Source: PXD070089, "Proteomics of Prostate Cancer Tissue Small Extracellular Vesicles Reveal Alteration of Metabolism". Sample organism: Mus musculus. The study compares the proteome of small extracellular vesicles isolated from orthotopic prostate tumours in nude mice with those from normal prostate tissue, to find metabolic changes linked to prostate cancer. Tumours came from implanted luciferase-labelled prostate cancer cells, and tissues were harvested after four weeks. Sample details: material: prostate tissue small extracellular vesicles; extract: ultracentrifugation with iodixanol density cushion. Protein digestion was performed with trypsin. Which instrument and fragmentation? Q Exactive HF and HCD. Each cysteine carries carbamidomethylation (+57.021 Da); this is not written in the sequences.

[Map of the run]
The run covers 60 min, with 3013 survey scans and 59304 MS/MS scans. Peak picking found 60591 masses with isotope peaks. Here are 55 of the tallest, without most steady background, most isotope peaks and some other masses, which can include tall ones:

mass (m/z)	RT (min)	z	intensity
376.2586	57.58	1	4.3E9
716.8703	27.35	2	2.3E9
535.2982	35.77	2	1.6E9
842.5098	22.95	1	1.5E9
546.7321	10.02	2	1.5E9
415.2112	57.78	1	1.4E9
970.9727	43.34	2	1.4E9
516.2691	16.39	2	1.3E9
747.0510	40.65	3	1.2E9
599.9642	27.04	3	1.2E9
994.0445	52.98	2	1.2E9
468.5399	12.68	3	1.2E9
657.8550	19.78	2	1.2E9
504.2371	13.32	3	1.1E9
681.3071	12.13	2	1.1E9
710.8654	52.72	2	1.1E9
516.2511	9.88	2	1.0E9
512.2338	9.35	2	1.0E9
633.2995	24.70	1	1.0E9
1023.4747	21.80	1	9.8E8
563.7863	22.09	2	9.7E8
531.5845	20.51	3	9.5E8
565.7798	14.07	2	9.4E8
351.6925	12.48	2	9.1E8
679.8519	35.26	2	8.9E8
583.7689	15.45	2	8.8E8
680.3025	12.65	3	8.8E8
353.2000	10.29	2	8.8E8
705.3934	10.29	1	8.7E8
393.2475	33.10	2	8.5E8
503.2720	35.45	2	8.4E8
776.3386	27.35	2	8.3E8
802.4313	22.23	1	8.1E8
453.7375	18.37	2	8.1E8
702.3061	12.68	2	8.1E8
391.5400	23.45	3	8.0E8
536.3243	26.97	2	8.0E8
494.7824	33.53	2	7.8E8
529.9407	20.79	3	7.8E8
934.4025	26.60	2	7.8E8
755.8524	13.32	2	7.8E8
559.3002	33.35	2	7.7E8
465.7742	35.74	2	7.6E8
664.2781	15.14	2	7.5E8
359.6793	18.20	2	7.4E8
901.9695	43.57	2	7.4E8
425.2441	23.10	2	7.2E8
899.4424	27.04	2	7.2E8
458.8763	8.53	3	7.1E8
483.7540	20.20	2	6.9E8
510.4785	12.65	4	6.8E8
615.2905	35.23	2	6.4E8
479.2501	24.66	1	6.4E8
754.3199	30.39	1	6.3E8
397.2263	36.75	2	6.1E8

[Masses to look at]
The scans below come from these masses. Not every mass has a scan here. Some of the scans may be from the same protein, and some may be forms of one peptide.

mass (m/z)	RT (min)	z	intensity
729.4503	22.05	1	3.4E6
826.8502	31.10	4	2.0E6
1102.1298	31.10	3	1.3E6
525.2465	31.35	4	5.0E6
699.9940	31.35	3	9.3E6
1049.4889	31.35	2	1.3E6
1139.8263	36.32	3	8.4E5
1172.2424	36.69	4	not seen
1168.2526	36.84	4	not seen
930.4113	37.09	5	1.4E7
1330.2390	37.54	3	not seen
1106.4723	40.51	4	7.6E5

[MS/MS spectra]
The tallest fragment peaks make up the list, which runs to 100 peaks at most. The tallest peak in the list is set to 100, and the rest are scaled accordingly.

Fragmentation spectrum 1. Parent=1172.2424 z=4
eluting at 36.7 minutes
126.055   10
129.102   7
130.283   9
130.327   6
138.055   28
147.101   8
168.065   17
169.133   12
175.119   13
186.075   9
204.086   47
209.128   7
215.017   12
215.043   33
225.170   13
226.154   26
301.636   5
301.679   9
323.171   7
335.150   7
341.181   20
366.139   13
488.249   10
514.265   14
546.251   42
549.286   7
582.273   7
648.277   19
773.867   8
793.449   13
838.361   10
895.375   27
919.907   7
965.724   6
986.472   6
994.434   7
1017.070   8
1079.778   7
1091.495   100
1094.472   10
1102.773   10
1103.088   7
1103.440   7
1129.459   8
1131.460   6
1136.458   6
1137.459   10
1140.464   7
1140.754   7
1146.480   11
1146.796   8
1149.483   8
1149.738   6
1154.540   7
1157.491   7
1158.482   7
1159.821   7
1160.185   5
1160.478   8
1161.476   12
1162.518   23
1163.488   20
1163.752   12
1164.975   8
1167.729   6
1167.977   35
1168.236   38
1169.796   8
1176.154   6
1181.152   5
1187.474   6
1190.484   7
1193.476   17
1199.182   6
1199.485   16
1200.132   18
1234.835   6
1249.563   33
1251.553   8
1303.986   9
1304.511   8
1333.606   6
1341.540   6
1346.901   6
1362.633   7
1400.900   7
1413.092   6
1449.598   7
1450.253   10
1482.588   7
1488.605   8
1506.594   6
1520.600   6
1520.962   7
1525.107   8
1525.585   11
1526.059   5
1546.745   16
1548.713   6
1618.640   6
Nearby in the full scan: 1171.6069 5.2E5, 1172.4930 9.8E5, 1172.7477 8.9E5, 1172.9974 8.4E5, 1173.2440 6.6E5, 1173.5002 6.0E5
Top hit: KPDFCPLQCPAHSHYQLCGDSCPVSCPSLSAPVGCETICR + a calcium ion in place of two protons (+37.947 Da) (site open) (40%)
Peak assignments:
- y(1), 175.119
- b(2)-17, 209.128
- b(2), 226.154
- b(3)-18, 323.171
- y(2), 335.150
- b(3), 341.181
- b(4), 488.249
- y(9)(2+), 546.251
- y(4), 549.286
- b(5), 648.277
- y(14)(2+), 773.867
- y(6), 838.361
- y(7), 895.375
- b(15)(2+), 919.907
- b(8), 986.472
- y(8), 994.434
- b(27)(3+), 1079.778
- y(9), 1091.495
- b(9)-17, 1129.459
- b(29)(3+), 1146.480
- y(10), 1162.518
- precursor-18(4+), 1167.729
- precursor-17(4+), 1167.977
- precursor-17(4+) M+1, 1168.236
- b(31)(3+), 1199.182
- y(11), 1249.563
- y(23)(2+), 1303.986
- y(35)(3+), 1346.901
- y(12), 1362.633
- y(14), 1546.745

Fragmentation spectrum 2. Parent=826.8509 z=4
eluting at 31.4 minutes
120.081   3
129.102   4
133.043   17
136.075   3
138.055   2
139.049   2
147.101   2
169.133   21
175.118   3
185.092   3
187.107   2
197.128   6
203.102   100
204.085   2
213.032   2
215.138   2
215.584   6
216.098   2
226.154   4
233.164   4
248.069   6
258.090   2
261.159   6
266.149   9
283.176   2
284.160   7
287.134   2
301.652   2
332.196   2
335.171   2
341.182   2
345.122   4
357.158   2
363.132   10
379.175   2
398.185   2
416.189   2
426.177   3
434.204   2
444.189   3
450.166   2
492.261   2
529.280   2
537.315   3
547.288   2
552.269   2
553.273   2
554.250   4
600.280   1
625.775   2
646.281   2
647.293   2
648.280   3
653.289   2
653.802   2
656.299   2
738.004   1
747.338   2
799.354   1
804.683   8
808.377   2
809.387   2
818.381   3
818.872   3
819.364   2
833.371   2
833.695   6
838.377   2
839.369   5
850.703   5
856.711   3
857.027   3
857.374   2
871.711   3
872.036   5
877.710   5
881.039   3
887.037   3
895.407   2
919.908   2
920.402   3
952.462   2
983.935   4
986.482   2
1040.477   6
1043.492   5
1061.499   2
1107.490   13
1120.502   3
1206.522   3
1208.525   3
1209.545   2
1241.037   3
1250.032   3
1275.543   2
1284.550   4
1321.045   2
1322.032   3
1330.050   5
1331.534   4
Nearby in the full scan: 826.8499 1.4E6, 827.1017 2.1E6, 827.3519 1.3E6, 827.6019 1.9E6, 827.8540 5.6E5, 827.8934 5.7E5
Top hit: KPDFCPLQCPAHSHYQLCGDSCPVSCPS (99%)
Peak assignments:
- imm F, 120.081
- imm C(cam), 133.043
- imm Y, 136.075
- PV-28 internal, 169.133
- y(2)-18, 185.092
- VS internal, 187.107
- PV internal, 197.128
- y(2), 203.102
- b(2), 226.154
- SC internal, 248.069
- CP internal, 258.090
- PVS-18 internal, 266.149
- PVS internal, 284.160
- b(3), 341.182
- y(3)-18, 345.122
- CPV internal, 357.158
- y(3), 363.132
- SCPV internal, 444.189
- y(4), 450.166
- y(6), 646.281
- b(5), 648.280
- b(16)(3+), 656.299
- b(18)(3+), 747.338
- b(20)(3+), 804.683
- b(21)(3+), 833.695
- b(14)(2+), 838.377
- b(22)(3+), 887.037
- b(15)(2+), 919.908
- b(15)(2+) M+1, 920.402
- b(16)(2+), 983.935
- b(8), 986.482
- b(17)(2+), 1040.477
- b(18)(2+), 1120.502
- b(20)(2+), 1206.522
- b(21)-18(2+), 1241.037
- b(21)(2+), 1250.032
- b(22)-18(2+), 1321.045
- b(22)(2+), 1330.050

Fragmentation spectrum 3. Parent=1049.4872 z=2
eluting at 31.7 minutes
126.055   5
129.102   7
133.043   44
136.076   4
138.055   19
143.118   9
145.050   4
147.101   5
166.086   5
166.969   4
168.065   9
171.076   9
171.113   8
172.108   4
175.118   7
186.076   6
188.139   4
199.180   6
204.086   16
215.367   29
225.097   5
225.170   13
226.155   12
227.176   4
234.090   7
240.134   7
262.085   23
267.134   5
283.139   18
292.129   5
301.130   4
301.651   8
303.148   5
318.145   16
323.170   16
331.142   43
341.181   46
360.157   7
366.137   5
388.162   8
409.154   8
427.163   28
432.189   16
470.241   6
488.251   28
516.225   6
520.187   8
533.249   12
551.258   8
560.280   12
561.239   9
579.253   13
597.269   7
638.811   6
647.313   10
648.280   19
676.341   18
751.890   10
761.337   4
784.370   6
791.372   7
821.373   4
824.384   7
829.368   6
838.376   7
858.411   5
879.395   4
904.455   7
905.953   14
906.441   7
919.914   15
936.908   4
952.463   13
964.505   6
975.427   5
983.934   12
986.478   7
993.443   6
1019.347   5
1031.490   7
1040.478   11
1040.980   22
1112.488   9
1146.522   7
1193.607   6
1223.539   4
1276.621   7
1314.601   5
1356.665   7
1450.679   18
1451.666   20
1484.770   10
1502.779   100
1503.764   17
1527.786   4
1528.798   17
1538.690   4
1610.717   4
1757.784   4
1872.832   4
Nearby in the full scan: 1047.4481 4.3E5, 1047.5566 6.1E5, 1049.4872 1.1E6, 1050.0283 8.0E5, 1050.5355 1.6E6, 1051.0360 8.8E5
Compared with scan 2, this peptide measures about 1206.41 Da lighter. The peaks in common include that scan's b(2), b(3), b(5), b(8), b(14)(2+), b(15)(2+) and b(16)(2+).
Top hit: KPDFCPLQCPAHSHYQL (99%)
Peak assignments:
- imm C(cam), 133.043
- imm Y, 136.076
- b(2), 226.155
- b(3)-18, 323.170
- b(3), 341.181
- PDF internal, 360.157
- SHY internal, 388.162
- b(4)-18, 470.241
- b(4), 488.251
- PDFC internal, 520.187
- y(4), 560.280
- y(5), 647.313
- b(5), 648.280
- b(13)-17(2+), 761.337
- y(6), 784.370
- b(14)-18(2+), 829.368
- b(14)(2+), 838.376
- b(7), 858.411
- y(14)(2+), 879.395
- b(15)(2+), 919.914
- y(15)(2+), 936.908
- y(8), 952.463
- b(16)-17(2+), 975.427
- b(16)(2+), 983.934
- b(8), 986.478
- precursor-18(2+), 1040.478
- precursor-17(2+), 1040.980
- y(9), 1112.488
- b(9), 1146.522
- y(10)-17, 1223.539
- b(11), 1314.601
- y(12), 1450.679
- b(12), 1451.666
- b(13), 1538.690
- y(13), 1610.717
- y(14), 1757.784
- y(15), 1872.832

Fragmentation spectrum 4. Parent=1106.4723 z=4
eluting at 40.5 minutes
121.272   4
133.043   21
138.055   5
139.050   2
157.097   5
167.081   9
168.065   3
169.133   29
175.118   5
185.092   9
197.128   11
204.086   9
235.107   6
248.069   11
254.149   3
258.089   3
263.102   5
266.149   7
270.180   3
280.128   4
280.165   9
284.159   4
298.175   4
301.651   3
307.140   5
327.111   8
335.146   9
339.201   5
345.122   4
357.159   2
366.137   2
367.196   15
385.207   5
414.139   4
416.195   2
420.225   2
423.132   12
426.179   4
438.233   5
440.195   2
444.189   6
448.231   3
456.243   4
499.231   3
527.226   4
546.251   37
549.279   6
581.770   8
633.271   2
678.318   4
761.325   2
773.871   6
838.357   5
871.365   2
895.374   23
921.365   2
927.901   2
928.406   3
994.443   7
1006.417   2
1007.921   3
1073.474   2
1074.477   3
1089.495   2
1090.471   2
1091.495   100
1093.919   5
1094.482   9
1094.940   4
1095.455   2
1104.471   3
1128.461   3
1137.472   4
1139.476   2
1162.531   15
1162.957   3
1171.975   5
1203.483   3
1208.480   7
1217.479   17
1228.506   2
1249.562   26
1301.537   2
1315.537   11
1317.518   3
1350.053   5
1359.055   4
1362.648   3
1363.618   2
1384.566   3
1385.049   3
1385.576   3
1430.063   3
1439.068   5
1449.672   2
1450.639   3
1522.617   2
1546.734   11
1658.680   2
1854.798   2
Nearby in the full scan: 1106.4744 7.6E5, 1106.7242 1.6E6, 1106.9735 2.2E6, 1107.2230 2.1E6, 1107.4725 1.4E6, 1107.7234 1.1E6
Top hit: DFCPLQCPAHSHYQLCGDSCPVSCPSLSAPVGCETICR (99%)
Peak assignments:
- imm C(cam), 133.043
- VG internal, 157.097
- PS-18 internal, 167.081
- PV-28 internal, 169.133
- y(1), 175.118
- PS internal, 185.092
- PV internal, 197.128
- a(2), 235.107
- SC internal, 248.069
- PVG internal, 254.149
- CP internal, 258.089
- b(2), 263.102
- PVS-18 internal, 266.149
- PSL-18 internal, 280.165
- PVS internal, 284.159
- PSL internal, 298.175
- SCP-18 internal, 327.111
- y(2), 335.146
- PLQ internal, 339.201
- SCP internal, 345.122
- CPV internal, 357.159
- PSLS internal, 385.207
- b(3), 423.132
- SCPV internal, 444.189
- y(3), 448.231
- PSLSA internal, 456.243
- CPLQ internal, 499.231
- y(9)(2+), 546.251
- y(4), 549.279
- y(10)(2+), 581.770
- b(5), 633.271
- y(5), 678.318
- b(6), 761.325
- y(14)(2+), 773.871
- y(6), 838.357
- b(14)(2+), 871.365
- y(7), 895.374
- b(7), 921.365
- b(15)(2+), 927.901
- b(15)(2+) M+1, 928.406
- y(8), 994.443
- b(16)(2+), 1007.921
- y(9)-18, 1073.474
- y(9)-17, 1074.477
- y(9), 1091.495
- b(19)-18(2+), 1128.461
- b(19)(2+), 1137.472
- y(10), 1162.531
- b(20)(2+), 1217.479
- y(11), 1249.562
- b(22)(2+), 1315.537
- b(23)-18(2+), 1350.053
- b(23)(2+), 1359.055
- y(12), 1362.648
- b(24)-18(2+), 1430.063
- b(24)(2+), 1439.068
- y(13), 1449.672
- y(14), 1546.734
- b(15), 1854.798

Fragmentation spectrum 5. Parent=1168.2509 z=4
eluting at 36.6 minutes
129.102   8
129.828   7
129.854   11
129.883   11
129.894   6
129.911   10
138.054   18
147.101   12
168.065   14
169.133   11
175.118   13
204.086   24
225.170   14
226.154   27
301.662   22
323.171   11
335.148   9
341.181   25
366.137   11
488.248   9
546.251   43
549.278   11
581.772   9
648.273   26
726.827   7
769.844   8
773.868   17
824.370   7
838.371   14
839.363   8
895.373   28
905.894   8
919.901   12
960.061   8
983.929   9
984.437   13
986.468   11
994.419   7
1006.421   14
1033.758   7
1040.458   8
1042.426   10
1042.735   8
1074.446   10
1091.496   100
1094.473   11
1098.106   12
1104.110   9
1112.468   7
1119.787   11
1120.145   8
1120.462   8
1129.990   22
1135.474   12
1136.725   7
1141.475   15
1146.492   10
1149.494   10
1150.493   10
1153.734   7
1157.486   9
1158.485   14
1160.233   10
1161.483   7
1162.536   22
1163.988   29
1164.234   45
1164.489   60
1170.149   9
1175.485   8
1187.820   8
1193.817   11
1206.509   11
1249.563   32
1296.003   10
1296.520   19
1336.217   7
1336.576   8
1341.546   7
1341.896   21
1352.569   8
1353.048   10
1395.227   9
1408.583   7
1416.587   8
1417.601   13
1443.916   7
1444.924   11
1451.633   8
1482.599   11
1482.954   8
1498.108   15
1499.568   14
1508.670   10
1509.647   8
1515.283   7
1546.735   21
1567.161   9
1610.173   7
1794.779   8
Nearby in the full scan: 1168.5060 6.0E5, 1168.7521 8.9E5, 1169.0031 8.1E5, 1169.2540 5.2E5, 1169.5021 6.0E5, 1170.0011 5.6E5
Top hit: not identified

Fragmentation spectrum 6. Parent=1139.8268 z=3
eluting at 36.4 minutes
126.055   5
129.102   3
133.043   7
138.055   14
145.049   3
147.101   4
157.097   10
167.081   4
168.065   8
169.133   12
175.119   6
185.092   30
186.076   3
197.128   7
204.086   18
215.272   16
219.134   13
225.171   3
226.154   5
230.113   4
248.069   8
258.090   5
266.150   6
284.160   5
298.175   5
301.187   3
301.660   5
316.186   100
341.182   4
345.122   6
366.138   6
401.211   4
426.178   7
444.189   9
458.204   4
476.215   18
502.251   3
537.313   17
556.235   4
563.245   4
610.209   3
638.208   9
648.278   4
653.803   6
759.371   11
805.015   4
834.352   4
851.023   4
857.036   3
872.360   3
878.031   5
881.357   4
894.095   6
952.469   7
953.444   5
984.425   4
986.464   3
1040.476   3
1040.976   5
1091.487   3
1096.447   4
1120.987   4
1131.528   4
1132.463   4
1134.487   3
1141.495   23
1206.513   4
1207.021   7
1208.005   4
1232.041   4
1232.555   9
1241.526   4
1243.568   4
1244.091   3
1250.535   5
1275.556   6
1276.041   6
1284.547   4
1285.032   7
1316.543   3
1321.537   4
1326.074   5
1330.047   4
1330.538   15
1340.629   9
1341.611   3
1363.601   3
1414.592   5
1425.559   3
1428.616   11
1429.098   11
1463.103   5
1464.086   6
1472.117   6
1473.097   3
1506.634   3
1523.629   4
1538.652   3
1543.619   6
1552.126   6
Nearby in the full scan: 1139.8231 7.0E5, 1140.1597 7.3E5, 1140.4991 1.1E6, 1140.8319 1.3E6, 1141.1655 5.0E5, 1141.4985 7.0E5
Relative to scan 2, this peptide measures about 113.08 Da heavier. Shared peaks include scan 2's b(2), b(3), b(5), b(8), b(17)(2+), b(20)(2+) and b(22)(2+). Moved by the same mass: that scan's y(2) to 316.186 (y(3) here), y(3) to 476.215 (y(4) here), y(4) to 563.245 (y(5) here), y(6) to 759.371 (y(7) here).
Top hit: KPDFCPLQCPAHSHYQLCGDSCPVSCPSL (90%)
Peak assignments:
- imm C(cam), 133.043
- y(2), 219.134
- b(2), 226.154
- PVS-18 internal, 266.150
- PVS internal, 284.160
- y(3)-18, 298.175
- y(3), 316.186
- b(3), 341.182
- SCP internal, 345.122
- SCPV internal, 444.189
- y(4)-18, 458.204
- y(4), 476.215
- y(5), 563.245
- b(5), 648.278
- y(7), 759.371
- b(8), 986.464
- b(17)(2+), 1040.476
- b(17)(2+) M+1, 1040.976
- b(20)(2+), 1206.513
- b(20)(2+) M+1, 1207.021
- b(21)-17(2+), 1241.526
- b(10), 1243.568
- b(22)-17(2+), 1321.537
- b(22)(2+), 1330.047
- b(25)-17(2+), 1463.103

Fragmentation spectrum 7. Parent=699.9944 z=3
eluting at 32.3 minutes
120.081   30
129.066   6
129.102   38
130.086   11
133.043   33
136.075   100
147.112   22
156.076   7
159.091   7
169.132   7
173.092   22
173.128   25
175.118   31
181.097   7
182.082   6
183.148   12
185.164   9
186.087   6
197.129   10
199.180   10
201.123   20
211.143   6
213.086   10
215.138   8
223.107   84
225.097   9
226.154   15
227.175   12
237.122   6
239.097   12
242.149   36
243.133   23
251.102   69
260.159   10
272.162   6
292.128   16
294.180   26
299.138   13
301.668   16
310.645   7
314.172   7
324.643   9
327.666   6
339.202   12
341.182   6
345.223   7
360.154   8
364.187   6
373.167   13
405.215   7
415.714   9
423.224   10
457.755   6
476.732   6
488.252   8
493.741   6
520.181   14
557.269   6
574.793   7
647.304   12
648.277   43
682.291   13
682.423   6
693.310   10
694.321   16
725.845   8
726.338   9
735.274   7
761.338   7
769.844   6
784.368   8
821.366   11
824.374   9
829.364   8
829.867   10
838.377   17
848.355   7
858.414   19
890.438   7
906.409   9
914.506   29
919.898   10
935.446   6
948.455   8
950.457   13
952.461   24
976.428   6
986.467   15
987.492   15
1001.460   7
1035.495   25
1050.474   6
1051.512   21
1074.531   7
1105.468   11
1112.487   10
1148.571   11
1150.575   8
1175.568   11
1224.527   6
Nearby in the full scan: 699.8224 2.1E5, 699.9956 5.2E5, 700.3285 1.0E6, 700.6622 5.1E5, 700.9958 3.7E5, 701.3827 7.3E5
Same neutral mass as scan 3, in a different charge state. Recurring here: scan 3's b(7), b(8), b(14)(2+), b(15)(2+), y(5), y(6), y(8) and y(9).
Top hit: KPDFCPLQCPAHSHYQL (99%)
Peak assignments:
- imm F, 120.081
- imm C(cam), 133.043
- imm Y, 136.075
- b(2), 226.154
- y(2)-18, 242.149
- y(2)-17, 243.133
- y(2), 260.159
- b(5)(2+), 324.643
- PLQ internal, 339.202
- b(3), 341.182
- PDF internal, 360.154
- b(6)(2+), 373.167
- y(3)-18, 405.215
- y(3), 423.224
- y(8)(2+), 476.732
- b(4), 488.252
- b(8)(2+), 493.741
- PDFC internal, 520.181
- y(5), 647.304
- b(5), 648.277
- PAHSHY internal, 693.310
- precursor-17(3+), 694.321
- y(12)(2+), 725.845
- b(12)(2+), 726.338
- b(13)-17(2+), 761.338
- b(13)(2+), 769.844
- y(6), 784.368
- b(14)-18(2+), 829.364
- b(14)-17(2+), 829.867
- b(14)(2+), 838.377
- b(7), 858.414
- b(15)(2+), 919.898
- y(8)-17, 935.446
- y(8), 952.461
- y(16)-18(2+), 976.428
- b(8), 986.467
- y(9), 1112.487

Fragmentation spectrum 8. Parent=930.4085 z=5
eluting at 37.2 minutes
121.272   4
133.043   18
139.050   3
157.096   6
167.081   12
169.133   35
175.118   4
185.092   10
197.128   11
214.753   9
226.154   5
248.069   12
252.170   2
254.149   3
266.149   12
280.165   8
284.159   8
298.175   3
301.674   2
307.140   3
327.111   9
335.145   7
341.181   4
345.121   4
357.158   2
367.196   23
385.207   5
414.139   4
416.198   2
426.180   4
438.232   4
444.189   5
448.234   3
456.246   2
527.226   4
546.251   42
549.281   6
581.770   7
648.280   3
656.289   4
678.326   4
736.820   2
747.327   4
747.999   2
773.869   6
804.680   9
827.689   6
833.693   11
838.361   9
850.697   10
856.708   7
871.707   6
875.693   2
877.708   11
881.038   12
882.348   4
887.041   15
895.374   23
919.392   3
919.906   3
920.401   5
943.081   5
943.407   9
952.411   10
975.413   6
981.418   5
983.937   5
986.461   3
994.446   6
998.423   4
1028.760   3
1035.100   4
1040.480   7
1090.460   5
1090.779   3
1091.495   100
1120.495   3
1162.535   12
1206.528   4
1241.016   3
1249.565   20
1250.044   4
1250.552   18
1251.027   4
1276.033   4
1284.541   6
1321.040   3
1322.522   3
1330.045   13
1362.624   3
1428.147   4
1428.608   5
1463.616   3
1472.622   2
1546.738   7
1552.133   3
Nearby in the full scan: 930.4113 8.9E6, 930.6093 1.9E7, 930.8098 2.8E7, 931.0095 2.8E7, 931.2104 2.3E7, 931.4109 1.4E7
Against scan 4, the neutral mass is about 225.15 Da heavier. Recurring here: scan 4's y(8), y(9), y(9)(2+), y(10), y(10)(2+), y(11), y(14) and y(14)(2+). Shifted by that mass, divided by the ion's charge: that scan's b(3) to 648.280 (b(5) here), b(6) to 986.461 (b(8) here), b(14)(2+) to 983.937 (b(16)(2+) here), b(15)(2+) to 1040.480 (b(17)(2+) here), b(16)(2+) to 1120.495 (b(18)(2+) here).
Top hit: KPDFCPLQCPAHSHYQLCGDSCPVSCPSLSAPVGCETICR (99%)
Peak assignments:
- imm C(cam), 133.043
- VG internal, 157.096
- PS-18 internal, 167.081
- PV-28 internal, 169.133
- y(1), 175.118
- PS internal, 185.092
- PV internal, 197.128
- b(2), 226.154
- SC internal, 248.069
- PVG internal, 254.149
- PVS-18 internal, 266.149
- PSL-18 internal, 280.165
- PVS internal, 284.159
- PSL internal, 298.175
- SCP-18 internal, 327.111
- y(2), 335.145
- b(3), 341.181
- SCP internal, 345.121
- CPV internal, 357.158
- PSLS internal, 385.207
- SCPV internal, 444.189
- y(3), 448.234
- PSLSA internal, 456.246
- y(9)(2+), 546.251
- y(4), 549.281
- y(10)(2+), 581.770
- b(5), 648.280
- b(16)(3+), 656.289
- y(5), 678.326
- b(18)(3+), 747.327
- y(14)(2+), 773.869
- b(20)(3+), 804.680
- b(21)(3+), 833.693
- y(6), 838.361
- b(22)(3+), 887.041
- y(7), 895.374
- b(23)(3+), 919.392
- b(15)(2+), 919.906
- b(15)(2+) M+1, 920.401
- b(24)(3+), 952.411
- b(16)-17(2+), 975.413
- b(25)(3+), 981.418
- b(16)(2+), 983.937
- b(8), 986.461
- y(8), 994.446
- b(17)(2+), 1040.480
- y(9), 1091.495
- b(18)(2+), 1120.495
- y(10), 1162.535
- b(20)(2+), 1206.528
- b(21)-18(2+), 1241.016
- y(11), 1249.565
- b(21)(2+), 1250.044
- y(23)-18(2+), 1276.033
- b(22)-18(2+), 1321.040
- b(22)(2+), 1330.045
- y(14), 1546.738

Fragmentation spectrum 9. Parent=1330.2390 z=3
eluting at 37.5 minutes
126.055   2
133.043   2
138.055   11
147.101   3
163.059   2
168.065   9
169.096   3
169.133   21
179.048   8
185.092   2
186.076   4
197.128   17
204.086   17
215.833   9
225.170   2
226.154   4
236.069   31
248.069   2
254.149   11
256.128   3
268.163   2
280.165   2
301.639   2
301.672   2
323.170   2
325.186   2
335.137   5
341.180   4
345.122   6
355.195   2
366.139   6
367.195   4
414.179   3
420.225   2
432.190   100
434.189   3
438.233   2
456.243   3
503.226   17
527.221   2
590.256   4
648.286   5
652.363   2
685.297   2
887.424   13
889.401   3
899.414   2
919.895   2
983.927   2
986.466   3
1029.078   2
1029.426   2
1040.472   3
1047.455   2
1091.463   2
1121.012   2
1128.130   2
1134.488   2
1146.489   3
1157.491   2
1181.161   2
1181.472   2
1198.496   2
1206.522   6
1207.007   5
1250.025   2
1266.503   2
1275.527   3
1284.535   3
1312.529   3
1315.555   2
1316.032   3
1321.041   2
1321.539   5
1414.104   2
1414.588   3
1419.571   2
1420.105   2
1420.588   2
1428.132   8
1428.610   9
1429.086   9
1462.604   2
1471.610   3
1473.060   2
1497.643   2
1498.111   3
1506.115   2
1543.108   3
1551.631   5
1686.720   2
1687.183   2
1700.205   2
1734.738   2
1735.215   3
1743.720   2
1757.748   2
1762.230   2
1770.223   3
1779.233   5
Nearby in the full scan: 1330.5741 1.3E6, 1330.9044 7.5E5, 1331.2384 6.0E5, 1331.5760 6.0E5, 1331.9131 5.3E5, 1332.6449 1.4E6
Relative to scan 6, this peptide measures about 571.24 Da heavier. The peaks in common include scan 6's b(2), b(3), b(5), b(8), b(17)(2+) and b(20)(2+). Moved by the same mass: scan 6's y(3) to 887.424 (y(9) here), y(4) to 1047.455 (y(10) here), y(5) to 1134.488 (y(11) here).
Top hit: KPDFCPLQCPAHSHYQLCGDSCPVSCPSLSAPVGC (95%)
Peak assignments:
- imm C(cam), 133.043
- PA internal, 169.096
- PV-28 internal, 169.133
- y(1), 179.048
- PS internal, 185.092
- PV internal, 197.128
- b(2), 226.154
- y(2), 236.069
- SC internal, 248.069
- PVG internal, 254.149
- SAP internal, 256.128
- APV internal, 268.163
- b(3)-18, 323.170
- APVG internal, 325.186
- y(3), 335.137
- b(3), 341.180
- SCP internal, 345.122
- SAPV internal, 355.195
- y(4)-18, 414.179
- y(4), 432.190
- PSLSA internal, 456.243
- y(5), 503.226
- y(6), 590.256
- b(5), 648.286
- y(9), 887.424
- b(15)(2+), 919.895
- b(16)(2+), 983.927
- b(8), 986.466
- y(10)-18, 1029.426
- b(17)(2+), 1040.472
- y(10), 1047.455
- y(11), 1134.488
- b(9), 1146.489
- b(20)(2+), 1206.522
- b(21)(2+), 1250.025
- b(22)-18(2+), 1321.041
- b(22)-17(2+), 1321.539
- b(24)-17(2+), 1419.571
- b(25)-18(2+), 1462.604
- b(25)(2+), 1471.610
- b(26)-17(2+), 1543.108
- b(26)(2+), 1551.631
- b(29)(2+), 1700.205
- b(30)-18(2+), 1734.738
- b(30)-17(2+), 1735.215
- b(30)(2+), 1743.720
- b(31)-18(2+), 1770.223
- b(31)(2+), 1779.233

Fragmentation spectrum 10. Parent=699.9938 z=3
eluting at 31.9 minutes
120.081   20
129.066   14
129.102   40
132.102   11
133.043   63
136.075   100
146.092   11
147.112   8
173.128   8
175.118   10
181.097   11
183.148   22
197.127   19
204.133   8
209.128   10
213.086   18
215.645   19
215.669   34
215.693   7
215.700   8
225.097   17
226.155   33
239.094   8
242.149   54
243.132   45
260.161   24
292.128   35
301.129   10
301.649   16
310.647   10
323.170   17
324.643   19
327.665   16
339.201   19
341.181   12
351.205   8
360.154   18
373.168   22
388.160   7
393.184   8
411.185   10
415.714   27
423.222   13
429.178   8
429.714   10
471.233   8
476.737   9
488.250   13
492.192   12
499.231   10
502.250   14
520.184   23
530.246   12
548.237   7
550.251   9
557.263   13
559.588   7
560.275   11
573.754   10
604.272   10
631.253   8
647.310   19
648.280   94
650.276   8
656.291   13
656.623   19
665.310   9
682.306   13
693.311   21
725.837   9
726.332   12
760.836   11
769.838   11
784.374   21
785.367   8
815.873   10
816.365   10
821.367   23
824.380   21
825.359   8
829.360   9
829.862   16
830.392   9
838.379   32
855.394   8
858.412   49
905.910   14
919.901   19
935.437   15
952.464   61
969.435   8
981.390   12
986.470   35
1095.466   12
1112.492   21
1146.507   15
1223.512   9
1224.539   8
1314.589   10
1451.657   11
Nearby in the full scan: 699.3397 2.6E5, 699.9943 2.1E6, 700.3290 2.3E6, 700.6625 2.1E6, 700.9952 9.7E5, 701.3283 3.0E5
Same neutral mass as scan 3, at another charge and at about the same time. Shared peaks include that scan's b(12), b(14)(2+), b(15)(2+), y(4), y(5), y(6), y(8) and y(9).
Top hit: KPDFCPLQCPAHSHYQL (99%)
Peak assignments:
- imm F, 120.081
- y(1), 132.102
- imm C(cam), 133.043
- imm Y, 136.075
- b(2)-17, 209.128
- PD internal, 213.086
- HS internal, 225.097
- b(2), 226.155
- y(2)-18, 242.149
- y(2)-17, 243.132
- y(2), 260.161
- YQ internal, 292.128
- HY internal, 301.129
- b(3)-18, 323.170
- b(5)(2+), 324.643
- PLQ internal, 339.201
- b(3), 341.181
- PDF internal, 360.154
- b(6)(2+), 373.168
- SHY internal, 388.160
- y(3), 423.222
- b(7)(2+), 429.714
- y(8)(2+), 476.737
- b(4), 488.250
- CPLQ internal, 499.231
- PDFC internal, 520.184
- PAHSH internal, 530.246
- y(9)-17(2+), 548.237
- y(4), 560.275
- b(9)(2+), 573.754
- b(5)-17, 631.253
- y(5), 647.310
- b(5), 648.280
- PAHSHY internal, 693.311
- y(12)(2+), 725.837
- b(12)(2+), 726.332
- b(13)-18(2+), 760.836
- b(13)(2+), 769.838
- y(6), 784.374
- b(14)-18(2+), 829.360
- b(14)-17(2+), 829.862
- b(14)(2+), 838.379
- y(7), 855.394
- b(7), 858.412
- b(15)(2+), 919.901
- y(8)-17, 935.437
- y(8), 952.464
- b(8)-17, 969.435
- b(8), 986.470
- y(9)-17, 1095.466
- y(9), 1112.492
- b(9), 1146.507
- y(10)-17, 1223.512
- b(11), 1314.589
- b(12), 1451.657

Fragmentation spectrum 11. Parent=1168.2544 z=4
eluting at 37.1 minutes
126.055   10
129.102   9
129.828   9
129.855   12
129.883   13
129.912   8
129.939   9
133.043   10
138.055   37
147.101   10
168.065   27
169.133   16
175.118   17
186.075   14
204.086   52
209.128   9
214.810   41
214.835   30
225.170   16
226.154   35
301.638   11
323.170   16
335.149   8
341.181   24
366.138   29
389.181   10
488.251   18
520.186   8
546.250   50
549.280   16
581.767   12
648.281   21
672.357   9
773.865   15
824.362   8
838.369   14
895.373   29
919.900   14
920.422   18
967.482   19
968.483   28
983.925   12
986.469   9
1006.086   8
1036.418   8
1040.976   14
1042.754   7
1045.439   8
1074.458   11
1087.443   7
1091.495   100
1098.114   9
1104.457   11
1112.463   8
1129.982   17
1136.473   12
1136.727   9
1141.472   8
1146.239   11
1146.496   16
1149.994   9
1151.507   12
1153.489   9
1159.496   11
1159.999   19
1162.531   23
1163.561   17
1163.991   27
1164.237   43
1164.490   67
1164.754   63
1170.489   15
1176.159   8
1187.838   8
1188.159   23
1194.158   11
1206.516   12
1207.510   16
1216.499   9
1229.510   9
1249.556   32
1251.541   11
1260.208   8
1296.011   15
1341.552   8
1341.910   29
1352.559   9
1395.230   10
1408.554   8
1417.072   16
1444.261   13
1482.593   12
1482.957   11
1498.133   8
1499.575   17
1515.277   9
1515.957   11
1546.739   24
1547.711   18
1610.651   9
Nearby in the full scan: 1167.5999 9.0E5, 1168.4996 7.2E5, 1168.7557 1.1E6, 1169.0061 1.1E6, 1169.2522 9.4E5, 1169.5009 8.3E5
Top hit: unknown

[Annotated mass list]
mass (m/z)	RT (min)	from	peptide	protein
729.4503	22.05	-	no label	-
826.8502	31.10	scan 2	KPDFCPLQCPAHSHYQLCGDSCPVSCPS	Fcgbpl1
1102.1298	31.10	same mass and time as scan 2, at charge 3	KPDFCPLQCPAHSHYQLCGDSCPVSCPS	Fcgbpl1
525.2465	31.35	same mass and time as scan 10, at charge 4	KPDFCPLQCPAHSHYQL	Fcgbpl1
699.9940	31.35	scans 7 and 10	KPDFCPLQCPAHSHYQL	Fcgbpl1
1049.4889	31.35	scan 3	KPDFCPLQCPAHSHYQL	Fcgbpl1
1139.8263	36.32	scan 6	KPDFCPLQCPAHSHYQLCGDSCPVSCPSL	Fcgbpl1
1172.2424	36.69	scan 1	KPDFCPLQCPAHSHYQLCGDSCPVSCPSLSAPVGCETICR plus a calcium ion in place of two protons (+37.947 Da), site not determined (only a guess)	Fcgbpl1, if the peptide is right
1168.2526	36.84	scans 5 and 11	no label	-
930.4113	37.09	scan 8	KPDFCPLQCPAHSHYQLCGDSCPVSCPSLSAPVGCETICR	Fcgbpl1
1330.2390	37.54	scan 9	KPDFCPLQCPAHSHYQLCGDSCPVSCPSLSAPVGC	Fcgbpl1
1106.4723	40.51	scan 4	DFCPLQCPAHSHYQLCGDSCPVSCPSLSAPVGCETICR	Fcgbpl1

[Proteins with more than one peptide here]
- Scans 2, 3, 4, 6, 7, 8, 9 and 10: 6 peptides of Mucin-2 (Fcgbpl1, E9PVG8). These scans cover residues 1908-1947 of its 2581 residues. Scan 1 may belong here too.